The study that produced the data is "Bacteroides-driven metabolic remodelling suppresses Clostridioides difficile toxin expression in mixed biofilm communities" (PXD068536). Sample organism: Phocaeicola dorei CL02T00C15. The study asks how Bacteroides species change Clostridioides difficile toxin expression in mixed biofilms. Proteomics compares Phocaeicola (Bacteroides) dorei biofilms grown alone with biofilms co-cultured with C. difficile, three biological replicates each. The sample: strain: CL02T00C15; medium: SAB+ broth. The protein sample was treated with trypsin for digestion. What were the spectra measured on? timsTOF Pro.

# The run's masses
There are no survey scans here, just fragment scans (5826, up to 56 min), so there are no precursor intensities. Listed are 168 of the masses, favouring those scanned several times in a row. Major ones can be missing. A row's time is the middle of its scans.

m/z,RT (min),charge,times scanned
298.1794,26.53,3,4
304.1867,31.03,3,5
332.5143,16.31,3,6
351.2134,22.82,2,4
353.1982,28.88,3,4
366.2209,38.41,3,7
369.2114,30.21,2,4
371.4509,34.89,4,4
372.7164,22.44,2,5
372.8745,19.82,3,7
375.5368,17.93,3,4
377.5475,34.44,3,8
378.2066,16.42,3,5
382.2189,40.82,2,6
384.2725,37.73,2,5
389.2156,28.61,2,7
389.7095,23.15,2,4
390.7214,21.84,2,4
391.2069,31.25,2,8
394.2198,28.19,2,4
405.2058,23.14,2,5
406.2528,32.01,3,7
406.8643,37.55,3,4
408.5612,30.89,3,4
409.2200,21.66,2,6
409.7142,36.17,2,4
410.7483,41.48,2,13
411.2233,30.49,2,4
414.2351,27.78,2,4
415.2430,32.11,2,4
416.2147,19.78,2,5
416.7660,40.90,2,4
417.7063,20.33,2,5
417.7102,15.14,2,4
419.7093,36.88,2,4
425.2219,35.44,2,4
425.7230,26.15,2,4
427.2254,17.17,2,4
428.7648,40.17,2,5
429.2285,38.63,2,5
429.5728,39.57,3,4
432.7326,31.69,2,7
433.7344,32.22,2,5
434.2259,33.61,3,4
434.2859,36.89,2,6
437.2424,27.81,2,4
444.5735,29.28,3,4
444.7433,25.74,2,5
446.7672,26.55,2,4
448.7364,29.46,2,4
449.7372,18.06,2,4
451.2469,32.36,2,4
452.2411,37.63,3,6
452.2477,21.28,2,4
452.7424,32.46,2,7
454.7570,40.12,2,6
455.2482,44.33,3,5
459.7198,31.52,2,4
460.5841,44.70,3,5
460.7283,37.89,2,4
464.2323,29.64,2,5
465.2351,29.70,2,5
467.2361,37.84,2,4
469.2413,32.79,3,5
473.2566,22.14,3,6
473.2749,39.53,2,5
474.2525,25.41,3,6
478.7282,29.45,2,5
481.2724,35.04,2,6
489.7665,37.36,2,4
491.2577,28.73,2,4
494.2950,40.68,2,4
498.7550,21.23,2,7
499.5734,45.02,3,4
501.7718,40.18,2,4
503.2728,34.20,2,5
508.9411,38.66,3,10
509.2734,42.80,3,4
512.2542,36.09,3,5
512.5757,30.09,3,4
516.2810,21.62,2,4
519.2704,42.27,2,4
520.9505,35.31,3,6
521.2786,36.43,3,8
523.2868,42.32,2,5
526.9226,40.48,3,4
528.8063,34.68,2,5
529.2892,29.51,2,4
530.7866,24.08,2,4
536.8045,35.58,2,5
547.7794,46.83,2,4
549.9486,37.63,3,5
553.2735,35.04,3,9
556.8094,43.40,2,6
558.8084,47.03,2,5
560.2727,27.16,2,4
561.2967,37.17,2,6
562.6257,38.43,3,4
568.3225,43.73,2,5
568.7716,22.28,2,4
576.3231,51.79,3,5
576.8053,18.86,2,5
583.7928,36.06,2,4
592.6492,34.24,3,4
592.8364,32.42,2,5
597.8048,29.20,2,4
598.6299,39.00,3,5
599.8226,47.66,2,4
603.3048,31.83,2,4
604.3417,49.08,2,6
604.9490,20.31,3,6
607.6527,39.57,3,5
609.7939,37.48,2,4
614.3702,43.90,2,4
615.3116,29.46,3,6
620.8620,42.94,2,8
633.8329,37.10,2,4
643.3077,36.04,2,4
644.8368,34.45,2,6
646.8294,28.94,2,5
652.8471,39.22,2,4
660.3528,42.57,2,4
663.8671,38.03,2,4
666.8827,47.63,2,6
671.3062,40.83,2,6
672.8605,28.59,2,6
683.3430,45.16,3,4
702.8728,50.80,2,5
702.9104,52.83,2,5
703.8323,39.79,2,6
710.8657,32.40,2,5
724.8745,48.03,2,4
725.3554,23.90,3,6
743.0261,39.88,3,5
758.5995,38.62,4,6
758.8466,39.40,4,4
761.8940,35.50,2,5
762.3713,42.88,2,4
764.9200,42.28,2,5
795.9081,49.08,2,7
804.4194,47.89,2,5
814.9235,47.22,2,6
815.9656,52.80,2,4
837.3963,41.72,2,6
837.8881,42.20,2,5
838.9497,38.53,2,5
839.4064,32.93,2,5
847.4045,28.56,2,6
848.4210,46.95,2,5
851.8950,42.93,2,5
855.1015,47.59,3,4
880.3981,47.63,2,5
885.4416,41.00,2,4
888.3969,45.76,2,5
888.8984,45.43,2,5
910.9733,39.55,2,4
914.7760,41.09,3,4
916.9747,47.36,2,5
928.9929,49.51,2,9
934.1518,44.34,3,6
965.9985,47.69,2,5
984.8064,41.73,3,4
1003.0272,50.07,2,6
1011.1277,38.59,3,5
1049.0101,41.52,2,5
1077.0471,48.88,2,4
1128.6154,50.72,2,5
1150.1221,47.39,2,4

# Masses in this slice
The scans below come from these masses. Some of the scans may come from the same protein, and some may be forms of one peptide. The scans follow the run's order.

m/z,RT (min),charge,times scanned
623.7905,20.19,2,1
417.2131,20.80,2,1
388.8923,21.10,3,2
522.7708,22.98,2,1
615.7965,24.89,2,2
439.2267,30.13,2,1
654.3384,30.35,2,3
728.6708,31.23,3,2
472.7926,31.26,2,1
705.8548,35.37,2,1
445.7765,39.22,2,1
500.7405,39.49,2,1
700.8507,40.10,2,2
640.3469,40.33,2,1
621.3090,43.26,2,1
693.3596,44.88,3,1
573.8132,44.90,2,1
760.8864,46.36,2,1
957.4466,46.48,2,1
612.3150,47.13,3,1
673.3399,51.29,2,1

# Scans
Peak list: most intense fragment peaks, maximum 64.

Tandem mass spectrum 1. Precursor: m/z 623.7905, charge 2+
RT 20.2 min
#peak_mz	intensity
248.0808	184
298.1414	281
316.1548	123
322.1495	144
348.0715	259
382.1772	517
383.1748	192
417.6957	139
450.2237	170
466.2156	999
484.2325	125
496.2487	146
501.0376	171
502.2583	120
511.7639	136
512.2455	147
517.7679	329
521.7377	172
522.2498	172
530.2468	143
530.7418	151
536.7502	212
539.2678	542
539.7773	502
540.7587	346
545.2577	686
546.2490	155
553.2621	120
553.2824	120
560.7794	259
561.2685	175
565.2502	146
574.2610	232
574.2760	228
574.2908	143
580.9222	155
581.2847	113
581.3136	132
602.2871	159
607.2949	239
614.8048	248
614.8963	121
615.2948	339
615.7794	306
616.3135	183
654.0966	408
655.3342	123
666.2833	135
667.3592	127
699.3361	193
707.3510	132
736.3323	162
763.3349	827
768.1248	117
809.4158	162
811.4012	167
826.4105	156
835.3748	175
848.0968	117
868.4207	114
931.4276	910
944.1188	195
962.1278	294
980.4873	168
Top candidate: VSEPAPTDQM(+15.99)R
Est. probability: 0.99
Interpreted peaks:
322.1495,y2
565.2502,y4
666.2833,y5
763.3349,y6
382.1772,y6++
417.6957,y7++
931.4276,y8
466.2156,y8++
530.7418,y9++
574.2610,y10++
316.1548,b3
484.2325,b5
581.2847,b6
602.2871,y5-CH4SO
699.3361,y6-CH4SO
521.7377,y9-H2O++
298.1414,b3-H2O

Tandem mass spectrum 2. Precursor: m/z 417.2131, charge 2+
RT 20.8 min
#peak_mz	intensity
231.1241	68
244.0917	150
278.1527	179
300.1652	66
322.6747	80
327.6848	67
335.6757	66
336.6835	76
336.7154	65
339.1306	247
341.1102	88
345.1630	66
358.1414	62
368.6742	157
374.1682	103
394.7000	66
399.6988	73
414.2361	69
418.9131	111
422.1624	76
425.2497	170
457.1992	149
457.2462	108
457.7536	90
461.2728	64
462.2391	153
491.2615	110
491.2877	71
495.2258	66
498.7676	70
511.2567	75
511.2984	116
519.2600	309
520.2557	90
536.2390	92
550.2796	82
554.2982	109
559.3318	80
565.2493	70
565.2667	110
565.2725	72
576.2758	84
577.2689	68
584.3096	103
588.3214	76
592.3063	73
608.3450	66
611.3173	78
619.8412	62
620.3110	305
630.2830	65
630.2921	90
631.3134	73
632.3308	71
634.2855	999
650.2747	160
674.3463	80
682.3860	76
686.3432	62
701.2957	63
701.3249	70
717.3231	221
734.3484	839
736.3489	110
Top candidate: VNENVMK
Est. probability: 0.98
Interpreted peaks:
278.1527,y2
491.2615,y4
620.3110,y5
734.3484,y6
457.1992,b4
717.3231,y6-NH3

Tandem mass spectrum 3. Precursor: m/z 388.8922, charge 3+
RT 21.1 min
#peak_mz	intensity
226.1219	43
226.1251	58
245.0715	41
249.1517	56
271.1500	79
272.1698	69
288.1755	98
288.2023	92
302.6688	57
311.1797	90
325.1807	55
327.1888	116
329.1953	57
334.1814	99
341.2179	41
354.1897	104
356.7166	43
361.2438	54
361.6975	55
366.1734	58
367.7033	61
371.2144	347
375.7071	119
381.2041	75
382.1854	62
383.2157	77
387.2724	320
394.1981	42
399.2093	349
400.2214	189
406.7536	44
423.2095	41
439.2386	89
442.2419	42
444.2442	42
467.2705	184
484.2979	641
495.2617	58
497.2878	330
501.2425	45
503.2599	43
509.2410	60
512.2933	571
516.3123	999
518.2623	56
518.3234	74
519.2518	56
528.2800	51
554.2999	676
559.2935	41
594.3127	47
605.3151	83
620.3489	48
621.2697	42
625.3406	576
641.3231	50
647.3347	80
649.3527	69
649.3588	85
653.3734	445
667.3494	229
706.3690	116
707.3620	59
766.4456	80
Top candidate: RNQLHEVIR
Est. probability: 0.99
Interpreted peaks:
288.2023,y2
387.2724,y3
516.3123,y4
653.3734,y5
327.1888,y5++
766.4456,y6
271.1500,b2
399.2093,b3
512.2933,b4
649.3527,b5
325.1807,b5++
439.2386,b7++
381.2041,b3-H2O
382.1854,b3-NH3
495.2617,b4-NH3
371.2144,a3
484.2979,a4
383.2157,p-NH3+++

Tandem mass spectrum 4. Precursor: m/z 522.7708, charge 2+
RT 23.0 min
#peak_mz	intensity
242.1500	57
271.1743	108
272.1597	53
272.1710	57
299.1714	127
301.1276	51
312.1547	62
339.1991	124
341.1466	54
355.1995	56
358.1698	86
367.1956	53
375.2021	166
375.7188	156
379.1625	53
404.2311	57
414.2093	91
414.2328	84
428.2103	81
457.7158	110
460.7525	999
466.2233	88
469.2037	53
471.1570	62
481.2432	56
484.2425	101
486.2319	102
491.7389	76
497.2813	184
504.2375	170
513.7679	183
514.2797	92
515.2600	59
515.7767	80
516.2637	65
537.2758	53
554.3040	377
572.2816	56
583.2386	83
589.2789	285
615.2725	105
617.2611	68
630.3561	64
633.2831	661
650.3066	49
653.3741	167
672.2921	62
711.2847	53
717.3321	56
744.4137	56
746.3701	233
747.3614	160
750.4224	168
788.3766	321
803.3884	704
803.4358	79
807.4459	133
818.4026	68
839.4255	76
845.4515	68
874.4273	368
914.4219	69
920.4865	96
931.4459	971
Top candidate: IGAGLEENNK
Est. probability: 0.99
Interpreted peaks:
375.2021,y3
504.2375,y4
633.2831,y5
746.3701,y6
803.3884,y7
874.4273,y8
931.4459,y9
466.2233,y9++
242.1500,b3
299.1714,b4
358.1698,y3-NH3
486.2319,y4-H2O
615.2725,y5-H2O
914.4219,y9-NH3
457.7158,y9-NH3++
271.1743,a4
513.7679,p-H2O++

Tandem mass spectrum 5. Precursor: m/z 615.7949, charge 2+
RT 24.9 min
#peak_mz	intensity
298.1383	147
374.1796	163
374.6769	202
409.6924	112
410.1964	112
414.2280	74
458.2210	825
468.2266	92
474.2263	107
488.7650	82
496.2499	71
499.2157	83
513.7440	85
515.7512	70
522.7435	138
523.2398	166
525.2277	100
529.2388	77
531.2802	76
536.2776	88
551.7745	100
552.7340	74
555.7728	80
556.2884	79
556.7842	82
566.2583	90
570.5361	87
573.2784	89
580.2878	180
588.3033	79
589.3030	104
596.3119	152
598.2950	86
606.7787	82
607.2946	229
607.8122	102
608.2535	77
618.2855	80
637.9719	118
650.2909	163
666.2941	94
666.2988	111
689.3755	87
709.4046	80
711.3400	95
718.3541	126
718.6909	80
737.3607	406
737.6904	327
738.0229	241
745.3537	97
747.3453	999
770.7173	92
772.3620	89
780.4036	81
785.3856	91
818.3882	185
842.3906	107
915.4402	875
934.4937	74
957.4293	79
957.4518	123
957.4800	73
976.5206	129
Relative to scan 1, this peptide measures about 15.99 Da lighter. Shifted by that mass, divided by the ion's charge: that scan's y5 to 650.2909, y6 to 747.3453, y6++ to 374.1796, y7++ to 409.6924, y8 to 915.4402.
Top candidate: VSEPAPTDQMR
Est. probability: 0.99
Interpreted peaks:
650.2909,y5
747.3453,y6
374.1796,y6++
818.3882,y7
409.6924,y7++
915.4402,y8
458.2210,y8++
522.7435,y9++
566.2583,y10++
513.7440,y9-H2O++
298.1383,b3-H2O
606.7787,p-H2O++
410.1964,y7++ isotope

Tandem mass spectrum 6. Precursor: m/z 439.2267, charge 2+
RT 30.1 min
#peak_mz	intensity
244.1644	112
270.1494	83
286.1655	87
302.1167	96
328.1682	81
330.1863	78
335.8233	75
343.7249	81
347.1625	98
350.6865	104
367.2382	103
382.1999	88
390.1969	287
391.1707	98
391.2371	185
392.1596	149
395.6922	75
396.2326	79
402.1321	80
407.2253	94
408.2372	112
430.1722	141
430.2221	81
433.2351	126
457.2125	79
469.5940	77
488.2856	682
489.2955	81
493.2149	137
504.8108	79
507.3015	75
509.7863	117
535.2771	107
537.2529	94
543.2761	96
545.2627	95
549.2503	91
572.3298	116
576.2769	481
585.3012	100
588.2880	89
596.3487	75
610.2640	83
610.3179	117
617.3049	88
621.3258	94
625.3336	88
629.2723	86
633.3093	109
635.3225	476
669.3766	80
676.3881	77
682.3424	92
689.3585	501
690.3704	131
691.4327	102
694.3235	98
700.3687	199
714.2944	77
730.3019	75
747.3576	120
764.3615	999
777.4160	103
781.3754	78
Top candidate: STIWGGEK
Est. probability: 0.75
Interpreted peaks:
390.1969,y4
576.2769,y5
689.3585,y6
545.2627,b5
430.2221,p-H2O++

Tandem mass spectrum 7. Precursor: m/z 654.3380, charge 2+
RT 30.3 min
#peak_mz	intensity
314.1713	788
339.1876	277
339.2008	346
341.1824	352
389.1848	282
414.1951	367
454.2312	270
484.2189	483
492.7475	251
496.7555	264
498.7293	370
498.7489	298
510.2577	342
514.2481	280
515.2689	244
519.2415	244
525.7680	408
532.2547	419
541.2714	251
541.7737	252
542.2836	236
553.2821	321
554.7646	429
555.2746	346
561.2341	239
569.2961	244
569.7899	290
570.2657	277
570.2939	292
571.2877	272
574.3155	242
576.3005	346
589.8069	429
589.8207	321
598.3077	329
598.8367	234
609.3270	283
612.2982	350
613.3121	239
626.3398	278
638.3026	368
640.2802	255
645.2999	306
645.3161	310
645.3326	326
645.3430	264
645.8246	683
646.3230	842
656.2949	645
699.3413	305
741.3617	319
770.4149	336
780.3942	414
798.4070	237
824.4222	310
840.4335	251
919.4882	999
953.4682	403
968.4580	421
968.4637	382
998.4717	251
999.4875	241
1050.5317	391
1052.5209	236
Top candidate: KEMPNVVEAYK
Est. probability: 0.90
Interpreted peaks:
510.2577,y4
609.3270,y5
919.4882,y8
1050.5317,y9
525.7680,y9++
389.1848,b3
699.3413,b6
798.4070,b7
780.3942,b7-H2O
645.3326,p-H2O++
645.8246,p-NH3++
646.3230,p-NH3++ isotope

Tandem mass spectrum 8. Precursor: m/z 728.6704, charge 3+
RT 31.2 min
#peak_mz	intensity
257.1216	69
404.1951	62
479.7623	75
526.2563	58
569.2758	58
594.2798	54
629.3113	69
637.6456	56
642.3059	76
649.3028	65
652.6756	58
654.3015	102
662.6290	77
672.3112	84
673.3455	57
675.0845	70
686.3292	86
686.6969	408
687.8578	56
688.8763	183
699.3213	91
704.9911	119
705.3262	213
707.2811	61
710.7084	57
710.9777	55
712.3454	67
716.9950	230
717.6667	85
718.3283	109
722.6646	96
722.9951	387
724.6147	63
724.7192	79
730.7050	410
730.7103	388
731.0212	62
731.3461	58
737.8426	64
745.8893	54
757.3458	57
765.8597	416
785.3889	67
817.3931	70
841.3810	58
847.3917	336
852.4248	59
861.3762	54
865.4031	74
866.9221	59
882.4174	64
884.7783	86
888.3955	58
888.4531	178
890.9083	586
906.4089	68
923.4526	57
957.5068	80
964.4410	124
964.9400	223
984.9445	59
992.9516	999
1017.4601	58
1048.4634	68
Top candidate: AQGFSYGTDNADPDKLNSQR
Est. probability: 0.90
Interpreted peaks:
957.5068,y8
629.3113,y11++
765.8597,y14++
847.3917,y15++
890.9083,y16++
964.4410,y17++
992.9516,y18++
704.9911,y19+++
257.1216,b3
404.1951,b4
757.3458,y14-NH3++
1048.4634,y19-NH3++
722.6646,p-H2O+++
722.9951,p-NH3+++
705.3262,y19+++ isotope
964.9400,y17++ isotope

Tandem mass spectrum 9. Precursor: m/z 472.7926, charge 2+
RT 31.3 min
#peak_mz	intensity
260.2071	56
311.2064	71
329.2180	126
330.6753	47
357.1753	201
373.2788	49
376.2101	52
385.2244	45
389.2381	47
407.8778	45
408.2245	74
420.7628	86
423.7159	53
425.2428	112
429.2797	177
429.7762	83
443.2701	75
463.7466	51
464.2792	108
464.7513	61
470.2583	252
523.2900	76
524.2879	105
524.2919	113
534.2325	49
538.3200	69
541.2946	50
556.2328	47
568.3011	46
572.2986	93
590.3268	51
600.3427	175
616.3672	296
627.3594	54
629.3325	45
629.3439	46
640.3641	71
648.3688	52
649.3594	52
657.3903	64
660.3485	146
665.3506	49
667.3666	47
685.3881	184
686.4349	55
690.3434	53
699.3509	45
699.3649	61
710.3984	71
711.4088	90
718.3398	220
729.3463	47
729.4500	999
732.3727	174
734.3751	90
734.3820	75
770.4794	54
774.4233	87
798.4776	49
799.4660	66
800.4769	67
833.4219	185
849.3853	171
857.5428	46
Top candidate: SKLNELLK
Est. probability: 0.99
Interpreted peaks:
373.2788,y3
616.3672,y5
729.4500,y6
857.5428,y7
429.2797,y7++
329.2180,b3
443.2701,b4
572.2986,b5
685.3881,b6
798.4776,b7
420.7628,y7-NH3++
311.2064,b3-H2O
425.2428,b4-H2O
667.3666,b6-H2O
657.3903,a6
770.4794,a7
464.2792,p-NH3++
357.1753,internal LNE
470.2583,internal LNEL

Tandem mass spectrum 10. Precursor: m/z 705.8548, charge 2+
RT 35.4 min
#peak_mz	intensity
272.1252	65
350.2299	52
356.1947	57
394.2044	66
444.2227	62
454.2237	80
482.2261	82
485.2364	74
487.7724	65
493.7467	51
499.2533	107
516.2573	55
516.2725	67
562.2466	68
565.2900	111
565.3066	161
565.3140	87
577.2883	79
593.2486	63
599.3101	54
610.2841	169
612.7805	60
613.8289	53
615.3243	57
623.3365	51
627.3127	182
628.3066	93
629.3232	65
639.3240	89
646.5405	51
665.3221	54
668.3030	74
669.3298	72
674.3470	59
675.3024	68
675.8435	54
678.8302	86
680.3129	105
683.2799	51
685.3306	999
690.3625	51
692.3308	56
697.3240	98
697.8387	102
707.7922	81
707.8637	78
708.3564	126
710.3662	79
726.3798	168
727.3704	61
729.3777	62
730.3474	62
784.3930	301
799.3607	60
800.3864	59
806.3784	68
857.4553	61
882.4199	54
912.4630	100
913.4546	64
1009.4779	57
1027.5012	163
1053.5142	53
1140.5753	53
Top candidate: AAELNQVPYYSR
Est. probability: 0.90
Interpreted peaks:
685.3306,y5
784.3930,y6
912.4630,y7
272.1252,b3
499.2533,b5
627.3127,b6
726.3798,b7
668.3030,y5-NH3
1009.4779,y8-NH3
482.2261,b5-NH3
610.2841,b6-NH3
356.1947,internal LNQ
485.2364,internal ELNQ

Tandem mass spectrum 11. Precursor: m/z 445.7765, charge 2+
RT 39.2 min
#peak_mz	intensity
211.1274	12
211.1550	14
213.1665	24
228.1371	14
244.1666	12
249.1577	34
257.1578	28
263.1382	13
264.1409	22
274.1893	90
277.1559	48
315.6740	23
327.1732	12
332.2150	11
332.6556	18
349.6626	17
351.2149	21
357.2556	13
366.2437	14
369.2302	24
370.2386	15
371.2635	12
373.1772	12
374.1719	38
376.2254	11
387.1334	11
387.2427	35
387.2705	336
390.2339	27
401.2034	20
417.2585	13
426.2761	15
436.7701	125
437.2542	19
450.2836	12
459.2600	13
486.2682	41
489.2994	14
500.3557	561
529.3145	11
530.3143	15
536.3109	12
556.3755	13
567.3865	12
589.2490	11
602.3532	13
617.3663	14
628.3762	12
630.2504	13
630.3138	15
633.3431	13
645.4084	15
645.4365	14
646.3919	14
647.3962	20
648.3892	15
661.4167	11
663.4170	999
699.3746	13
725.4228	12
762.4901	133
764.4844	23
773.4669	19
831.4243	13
Top candidate: QVYLIVR
Est. probability: 0.99
Interpreted peaks:
274.1893,y2
387.2705,y3
500.3557,y4
663.4170,y5
332.2150,y5++
762.4901,y6
228.1371,b2
617.3663,b5
257.1578,y2-NH3
370.2386,y3-NH3
646.3919,y5-NH3
374.1719,b3-NH3
486.2682,b4-H2O
436.7701,p-H2O++
263.1382,internal VY
277.1559,internal YL
376.2254,internal VYL

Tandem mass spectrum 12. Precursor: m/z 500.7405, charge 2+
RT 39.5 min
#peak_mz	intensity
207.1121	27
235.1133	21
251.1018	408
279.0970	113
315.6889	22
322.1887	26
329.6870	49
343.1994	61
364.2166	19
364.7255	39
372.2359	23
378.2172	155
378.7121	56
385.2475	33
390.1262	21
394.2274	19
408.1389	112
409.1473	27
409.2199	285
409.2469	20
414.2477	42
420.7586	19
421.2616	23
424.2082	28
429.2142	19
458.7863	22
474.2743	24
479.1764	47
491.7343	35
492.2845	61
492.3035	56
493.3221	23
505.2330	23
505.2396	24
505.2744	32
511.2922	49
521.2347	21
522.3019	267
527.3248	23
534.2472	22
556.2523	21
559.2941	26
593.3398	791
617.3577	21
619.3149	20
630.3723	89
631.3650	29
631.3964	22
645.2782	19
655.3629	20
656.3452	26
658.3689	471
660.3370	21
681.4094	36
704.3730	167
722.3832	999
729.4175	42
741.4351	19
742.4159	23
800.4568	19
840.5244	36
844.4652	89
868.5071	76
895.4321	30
Top candidate: DYEALSFR
Est. probability: 0.99
Interpreted peaks:
322.1887,y2
409.2199,y3
522.3019,y4
593.3398,y5
722.3832,y6
279.0970,b2
408.1389,b3
479.1764,b4
505.2744,y4-NH3
704.3730,y6-H2O
390.1262,b3-H2O
251.1018,a2
491.7343,p-H2O++

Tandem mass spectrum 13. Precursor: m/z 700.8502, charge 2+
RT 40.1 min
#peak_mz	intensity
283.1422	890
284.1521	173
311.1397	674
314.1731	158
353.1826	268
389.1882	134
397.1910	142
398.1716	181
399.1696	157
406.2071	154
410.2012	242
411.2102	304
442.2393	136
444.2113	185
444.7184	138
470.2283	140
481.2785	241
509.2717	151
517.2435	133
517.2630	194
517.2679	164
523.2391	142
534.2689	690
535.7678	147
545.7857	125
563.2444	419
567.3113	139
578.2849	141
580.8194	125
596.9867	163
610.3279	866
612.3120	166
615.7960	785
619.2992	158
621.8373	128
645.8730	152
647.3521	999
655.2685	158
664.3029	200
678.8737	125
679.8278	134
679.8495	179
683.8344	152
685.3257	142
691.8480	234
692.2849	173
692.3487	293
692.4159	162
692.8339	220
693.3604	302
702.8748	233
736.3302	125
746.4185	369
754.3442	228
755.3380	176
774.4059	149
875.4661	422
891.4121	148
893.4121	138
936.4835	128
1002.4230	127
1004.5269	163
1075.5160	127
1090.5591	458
Top candidate: FYSQEVLQQMK
Est. probability: 0.99
Interpreted peaks:
406.2071,y3
534.2689,y4
647.3521,y5
746.4185,y6
875.4661,y7
1090.5591,y9
545.7857,y9++
311.1397,b2
398.1716,b3
655.2685,b5
754.3442,b6
389.1882,y3-NH3
517.2435,y4-NH3
736.3302,b6-H2O
283.1422,a2
691.8480,p-H2O++
444.2113,internal SQEV
692.3487,p-H2O++ isotope

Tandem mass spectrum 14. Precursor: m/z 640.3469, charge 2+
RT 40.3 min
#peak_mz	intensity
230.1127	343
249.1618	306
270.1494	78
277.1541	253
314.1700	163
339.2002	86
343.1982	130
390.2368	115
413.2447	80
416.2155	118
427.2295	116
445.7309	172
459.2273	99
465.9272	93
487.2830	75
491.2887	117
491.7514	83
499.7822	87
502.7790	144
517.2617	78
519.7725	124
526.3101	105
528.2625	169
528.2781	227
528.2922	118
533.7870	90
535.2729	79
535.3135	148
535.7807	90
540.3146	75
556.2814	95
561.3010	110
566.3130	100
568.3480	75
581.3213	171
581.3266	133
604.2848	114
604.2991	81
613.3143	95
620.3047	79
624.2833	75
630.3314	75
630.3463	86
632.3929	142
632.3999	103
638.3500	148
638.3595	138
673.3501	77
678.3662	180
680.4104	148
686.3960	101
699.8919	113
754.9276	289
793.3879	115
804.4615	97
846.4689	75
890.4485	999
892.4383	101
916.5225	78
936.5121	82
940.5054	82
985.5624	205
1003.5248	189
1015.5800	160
Top candidate: YLLPDSTETLK
Est. probability: 0.90
Interpreted peaks:
678.3662,y6
793.3879,y7
890.4485,y8
445.7309,y8++
1003.5248,y9
277.1541,b2
390.2368,b3
487.2830,b4
249.1618,a2

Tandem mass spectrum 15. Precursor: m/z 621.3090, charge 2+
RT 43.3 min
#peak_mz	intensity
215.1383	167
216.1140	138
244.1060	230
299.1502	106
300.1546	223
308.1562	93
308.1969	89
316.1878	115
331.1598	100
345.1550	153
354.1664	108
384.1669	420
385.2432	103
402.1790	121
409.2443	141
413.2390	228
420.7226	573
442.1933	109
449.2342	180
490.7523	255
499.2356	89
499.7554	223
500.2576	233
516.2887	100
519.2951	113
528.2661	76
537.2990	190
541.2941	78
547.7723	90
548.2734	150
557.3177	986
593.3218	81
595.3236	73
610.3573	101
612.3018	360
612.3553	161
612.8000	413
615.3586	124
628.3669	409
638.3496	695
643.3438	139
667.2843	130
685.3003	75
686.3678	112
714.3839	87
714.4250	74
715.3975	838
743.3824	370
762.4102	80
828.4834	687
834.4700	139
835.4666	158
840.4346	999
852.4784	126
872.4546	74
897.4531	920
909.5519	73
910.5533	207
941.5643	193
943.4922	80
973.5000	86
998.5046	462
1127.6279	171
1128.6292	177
Top candidate: GWTGPGEPWVR
Est. probability: 0.99
Interpreted peaks:
557.3177,y4
686.3678,y5
743.3824,y6
840.4346,y7
420.7226,y7++
897.4531,y8
449.2342,y8++
998.5046,y9
499.7554,y9++
244.1060,b2
345.1550,b3
402.1790,b4
499.2356,b5
685.3003,b7
490.7523,y9-H2O++
384.1669,b4-H2O
667.2843,b7-H2O
216.1140,a2
612.3018,p-H2O++
612.8000,p-NH3++
500.2576,y9++ isotope
Looks chimeric with: IGELISPAEIAK, charge 2, m/z 620.86; its peaks: b3 300.1546, b4 413.2390, y6 628.3669, y7 715.3975, y8 828.4834, y9 941.5643, y11 1127.6279

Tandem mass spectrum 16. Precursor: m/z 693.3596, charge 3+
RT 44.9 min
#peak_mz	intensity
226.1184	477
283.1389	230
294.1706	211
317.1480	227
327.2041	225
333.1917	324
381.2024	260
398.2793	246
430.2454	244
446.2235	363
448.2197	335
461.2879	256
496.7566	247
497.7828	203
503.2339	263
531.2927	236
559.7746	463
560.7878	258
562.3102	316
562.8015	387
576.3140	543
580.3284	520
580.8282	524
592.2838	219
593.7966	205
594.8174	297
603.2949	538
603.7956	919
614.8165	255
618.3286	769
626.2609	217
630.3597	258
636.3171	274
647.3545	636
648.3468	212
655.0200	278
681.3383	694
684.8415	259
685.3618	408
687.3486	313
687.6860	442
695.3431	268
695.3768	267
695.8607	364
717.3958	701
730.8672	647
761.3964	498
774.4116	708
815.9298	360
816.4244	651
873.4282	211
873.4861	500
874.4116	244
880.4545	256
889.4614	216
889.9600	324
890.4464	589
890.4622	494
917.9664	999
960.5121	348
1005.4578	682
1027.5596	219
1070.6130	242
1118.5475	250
Top candidate: DKGFGIVGVSLDENADKWK
Est. probability: 0.99
Interpreted peaks:
333.1917,y2
461.2879,y3
576.3140,y4
647.3545,y5
761.3964,y6
381.2024,y6++
890.4464,y7
1005.4578,y8
503.2339,y8++
1118.5475,y9
559.7746,y9++
603.2949,y10++
681.3383,y12++
730.8672,y13++
815.9298,y15++
889.4614,y16++
917.9664,y17++
655.0200,y18+++
448.2197,b4
618.3286,b6
717.3958,b7
774.4116,b8
873.4861,b9
960.5121,b10
594.8174,b12++
873.4282,b17++
880.4545,y16-H2O++
226.1184,b2-H2O
283.1389,b3-H2O
687.3486,p-H2O+++
687.6860,p-NH3+++
327.2041,internal GIVG
816.4244,y15++ isotope
889.9600,y16++ isotope
890.4622,y16++ 2nd isotope

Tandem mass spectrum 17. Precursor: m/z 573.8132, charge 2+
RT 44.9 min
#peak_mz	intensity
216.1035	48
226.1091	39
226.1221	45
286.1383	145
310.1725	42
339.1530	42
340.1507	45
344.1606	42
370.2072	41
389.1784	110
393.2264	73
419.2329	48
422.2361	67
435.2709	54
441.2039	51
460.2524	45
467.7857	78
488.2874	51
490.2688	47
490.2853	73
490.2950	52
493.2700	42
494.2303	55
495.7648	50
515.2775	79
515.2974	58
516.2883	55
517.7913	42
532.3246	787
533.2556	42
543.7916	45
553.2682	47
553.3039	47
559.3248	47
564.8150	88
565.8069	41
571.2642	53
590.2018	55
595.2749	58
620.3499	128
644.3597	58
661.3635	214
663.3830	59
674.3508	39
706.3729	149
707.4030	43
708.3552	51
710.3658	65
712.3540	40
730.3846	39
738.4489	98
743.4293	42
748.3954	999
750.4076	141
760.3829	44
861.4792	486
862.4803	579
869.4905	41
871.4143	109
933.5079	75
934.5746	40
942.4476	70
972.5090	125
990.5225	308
Top candidate: GVELSEPFLR
Est. probability: 0.99
Interpreted peaks:
435.2709,y3
532.3246,y4
661.3635,y5
748.3954,y6
861.4792,y7
990.5225,y8
495.7648,y8++
286.1383,b3
712.3540,b7
972.5090,b9
515.2974,y4-NH3
730.3846,y6-H2O
422.2361,y7-H2O++
Looks chimeric with: NTAIENIFAR, charge 2, m/z 574.80; its peaks: y3 393.2264, y5 620.3499, y7 862.4803, y8 933.5079

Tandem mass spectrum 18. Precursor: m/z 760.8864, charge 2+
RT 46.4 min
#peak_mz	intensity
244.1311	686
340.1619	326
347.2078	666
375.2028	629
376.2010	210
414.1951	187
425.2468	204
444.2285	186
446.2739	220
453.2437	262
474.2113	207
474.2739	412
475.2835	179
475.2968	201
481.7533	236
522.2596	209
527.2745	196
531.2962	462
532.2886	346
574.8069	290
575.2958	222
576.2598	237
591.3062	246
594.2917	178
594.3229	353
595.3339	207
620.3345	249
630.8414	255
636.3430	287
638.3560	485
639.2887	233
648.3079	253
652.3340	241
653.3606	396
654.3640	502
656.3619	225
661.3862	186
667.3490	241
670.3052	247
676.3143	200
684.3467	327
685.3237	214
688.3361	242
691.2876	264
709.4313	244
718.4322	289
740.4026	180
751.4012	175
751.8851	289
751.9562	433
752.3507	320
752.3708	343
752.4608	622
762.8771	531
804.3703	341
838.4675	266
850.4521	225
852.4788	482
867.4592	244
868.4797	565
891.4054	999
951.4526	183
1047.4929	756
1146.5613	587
Top candidate: GFGIVGVSLDENADK
Est. probability: 0.99
Interpreted peaks:
576.2598,y5
691.2876,y6
804.3703,y7
891.4054,y8
1047.4929,y10
1146.5613,y11
375.2028,b4
474.2739,b5
531.2962,b6
244.1311,y2-H2O
347.2078,a4
446.2739,a5
751.8851,p-H2O++
752.3708,p-NH3++

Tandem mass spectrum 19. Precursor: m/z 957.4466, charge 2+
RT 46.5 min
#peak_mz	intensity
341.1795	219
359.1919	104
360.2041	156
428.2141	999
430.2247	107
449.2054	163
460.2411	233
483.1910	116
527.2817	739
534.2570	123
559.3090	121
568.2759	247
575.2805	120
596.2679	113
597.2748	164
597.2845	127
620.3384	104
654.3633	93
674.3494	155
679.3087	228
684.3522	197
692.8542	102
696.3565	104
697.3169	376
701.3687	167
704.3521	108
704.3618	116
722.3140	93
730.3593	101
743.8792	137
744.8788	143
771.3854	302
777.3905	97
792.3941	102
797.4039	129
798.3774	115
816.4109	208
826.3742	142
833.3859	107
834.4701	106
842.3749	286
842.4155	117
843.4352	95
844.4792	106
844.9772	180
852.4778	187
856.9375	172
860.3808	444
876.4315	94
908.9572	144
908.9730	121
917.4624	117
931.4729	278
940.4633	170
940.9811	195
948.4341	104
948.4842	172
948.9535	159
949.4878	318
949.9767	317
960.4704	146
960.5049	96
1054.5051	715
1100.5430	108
Top candidate: GIYDFTYPDAPDVTPDK
Est. probability: 0.99
Interpreted peaks:
359.1919,y3
460.2411,y4
559.3090,y5
771.3854,y7
842.4155,y8
1054.5051,y10
449.2054,b4
596.2679,b5
697.3169,b6
860.3808,b7
341.1795,y3-H2O
679.3087,b6-H2O
842.3749,b7-H2O
568.2759,a5
948.4341,p-H2O++

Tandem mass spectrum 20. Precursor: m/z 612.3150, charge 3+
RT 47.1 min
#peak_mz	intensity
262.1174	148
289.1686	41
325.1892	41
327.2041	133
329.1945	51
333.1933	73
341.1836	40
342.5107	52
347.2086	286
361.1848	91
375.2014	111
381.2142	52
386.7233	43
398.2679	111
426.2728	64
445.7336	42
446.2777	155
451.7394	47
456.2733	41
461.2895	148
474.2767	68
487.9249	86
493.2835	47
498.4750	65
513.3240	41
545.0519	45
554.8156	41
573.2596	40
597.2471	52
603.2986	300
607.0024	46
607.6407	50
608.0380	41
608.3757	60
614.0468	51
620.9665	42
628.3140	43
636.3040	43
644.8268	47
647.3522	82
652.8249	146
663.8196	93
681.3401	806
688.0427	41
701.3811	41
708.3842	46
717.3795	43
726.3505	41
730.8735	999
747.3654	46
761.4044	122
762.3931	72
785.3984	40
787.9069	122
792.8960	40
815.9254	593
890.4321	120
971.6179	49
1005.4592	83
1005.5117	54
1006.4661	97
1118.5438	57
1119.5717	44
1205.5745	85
Relative to scan 16, this peptide measures about 243.13 Da lighter. Recurring here: that scan's y6, y7, y8, y9, y10++, y12++, y13++ and y15++. Shifted by that mass: scan 16's b6 to 375.2014 (b4 here), b10 to 717.3795 (b8 here).
Top candidate: GFGIVGVSLDENADKWK
Est. probability: 0.99
Interpreted peaks:
333.1933,y2
461.2895,y3
647.3522,y5
761.4044,y6
890.4321,y7
1005.4592,y8
1118.5438,y9
1205.5745,y10
603.2986,y10++
652.8249,y11++
681.3401,y12++
730.8735,y13++
815.9254,y15++
262.1174,b3
375.2014,b4
474.2767,b5
717.3795,b8
347.2086,a4
446.2777,a5
327.2041,internal GIVG
1006.4661,y8 isotope

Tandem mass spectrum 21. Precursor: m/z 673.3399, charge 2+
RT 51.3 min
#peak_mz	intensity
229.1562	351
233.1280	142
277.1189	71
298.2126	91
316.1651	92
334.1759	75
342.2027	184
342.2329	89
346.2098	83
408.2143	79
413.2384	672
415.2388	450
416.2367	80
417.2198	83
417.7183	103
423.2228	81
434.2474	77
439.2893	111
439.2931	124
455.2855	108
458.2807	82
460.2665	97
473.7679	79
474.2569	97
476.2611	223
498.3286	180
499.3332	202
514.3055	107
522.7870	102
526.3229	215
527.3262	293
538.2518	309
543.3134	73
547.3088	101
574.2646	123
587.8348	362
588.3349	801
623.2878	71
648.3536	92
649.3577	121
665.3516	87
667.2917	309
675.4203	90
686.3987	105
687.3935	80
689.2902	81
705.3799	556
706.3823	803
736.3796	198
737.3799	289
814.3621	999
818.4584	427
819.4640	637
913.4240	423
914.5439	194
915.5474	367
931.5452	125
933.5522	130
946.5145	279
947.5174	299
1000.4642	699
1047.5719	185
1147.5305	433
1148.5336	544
Top candidate: VVFSVFEDEFK
Est. probability: 0.99
Interpreted peaks:
423.2228,y3
538.2518,y4
667.2917,y5
814.3621,y6
913.4240,y7
1000.4642,y8
1147.5305,y9
574.2646,y9++
346.2098,b3
415.2388,b4-H2O
514.3055,b5-H2O
316.1651,internal VFS-H2O
334.1759,internal VFS
1148.5336,y9 isotope
Looks chimeric with: ALLDIIGTDALTK, charge 2, m/z 672.39; its peaks: b3 298.2126, b4 413.2384, b5 526.3229, y5 547.3088, y6 648.3536, y7 705.3799, y8 818.4584, y9 931.5452

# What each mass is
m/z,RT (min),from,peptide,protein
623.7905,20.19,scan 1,VSEPAPTDQM(+15.99)R,SusD/RagB family nutrient-binding outer membrane lipoprotein (A0A4R4HEP0)
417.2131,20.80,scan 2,VNENVMK,starch synthase (A0A858XLW6)
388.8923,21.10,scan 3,RNQLHEVIR,starch synthase (A0A858XLW6)
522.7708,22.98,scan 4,IGAGLEENNK,SusD/RagB family nutrient-binding outer membrane lipoprotein (A0A4R4HEP0)
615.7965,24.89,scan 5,VSEPAPTDQMR,SusD/RagB family nutrient-binding outer membrane lipoprotein (A0A4R4HEP0)
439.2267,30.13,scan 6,STIWGGEK (uncertain),"Phosphohexomutase (A0A076J5M4), if the peptide is right"
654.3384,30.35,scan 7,KEMPNVVEAYK,AhpC/TSA family protein (A0A0K2HN47)
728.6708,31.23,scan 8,AQGFSYGTDNADPDKLNSQR,SusD/RagB family nutrient-binding outer membrane lipoprotein (A0A4R4HEP0)
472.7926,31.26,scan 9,SKLNELLK,AhpC/TSA family protein (A0A0K2HN47)
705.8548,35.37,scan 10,AAELNQVPYYSR,SusD/RagB family nutrient-binding outer membrane lipoprotein (A0A4R4HEP0)
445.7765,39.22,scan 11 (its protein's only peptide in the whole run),QVYLIVR,trxB (rests on one peptide)
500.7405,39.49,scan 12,DYEALSFR,SusD/RagB family nutrient-binding outer membrane lipoprotein (A0A4R4HEP0)
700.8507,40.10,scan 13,FYSQEVLQQMK,aspS
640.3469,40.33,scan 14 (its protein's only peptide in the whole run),YLLPDSTETLK,thiG (rests on one peptide)
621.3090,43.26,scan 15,GWTGPGEPWVR,SusD/RagB family nutrient-binding outer membrane lipoprotein (A0A4R4HEP0)
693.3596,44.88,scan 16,DKGFGIVGVSLDENADKWK,AhpC/TSA family protein (A0A0K2HN47)
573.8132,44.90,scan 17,GVELSEPFLR,aspS
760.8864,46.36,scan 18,GFGIVGVSLDENADK,AhpC/TSA family protein (A0A0K2HN47)
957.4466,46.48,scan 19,GIYDFTYPDAPDVTPDK,SusD/RagB family nutrient-binding outer membrane lipoprotein (A0A4R4HEP0)
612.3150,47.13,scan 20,GFGIVGVSLDENADKWK,AhpC/TSA family protein (A0A0K2HN47)
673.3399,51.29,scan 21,VVFSVFEDEFK,starch synthase (A0A858XLW6)

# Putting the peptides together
- Scans 1, 4, 5, 8, 10, 12, 15 and 19: 7 peptides of SusD/RagB family nutrient-binding outer membrane lipoprotein (E1J06_18920, A0A4R4HEP0). These scans cover residues 329-339, 347-356, 377-384, 391-407, 460-471, 564-574 and 583-602 of its 619 residues.
- Scans 2, 3 and 21: 3 peptides of starch synthase (GKD17_08860, A0A858XLW6). These scans cover residues 54-62, 171-181 and 233-239 of its 274 residues.
- Scans 7, 9, 16, 18 and 20: 5 peptides of AhpC/TSA family protein (CE91St7_38540, A0A0K2HN47). These scans cover residues 268-278, 282-300 and 356-363 of its 363 residues.
- Scans 13 and 17: 2 peptides of Aspartate--tRNA ligase (aspS, A0A076ITE8). These scans cover residues 263-272 and 367-377 of its 587 residues.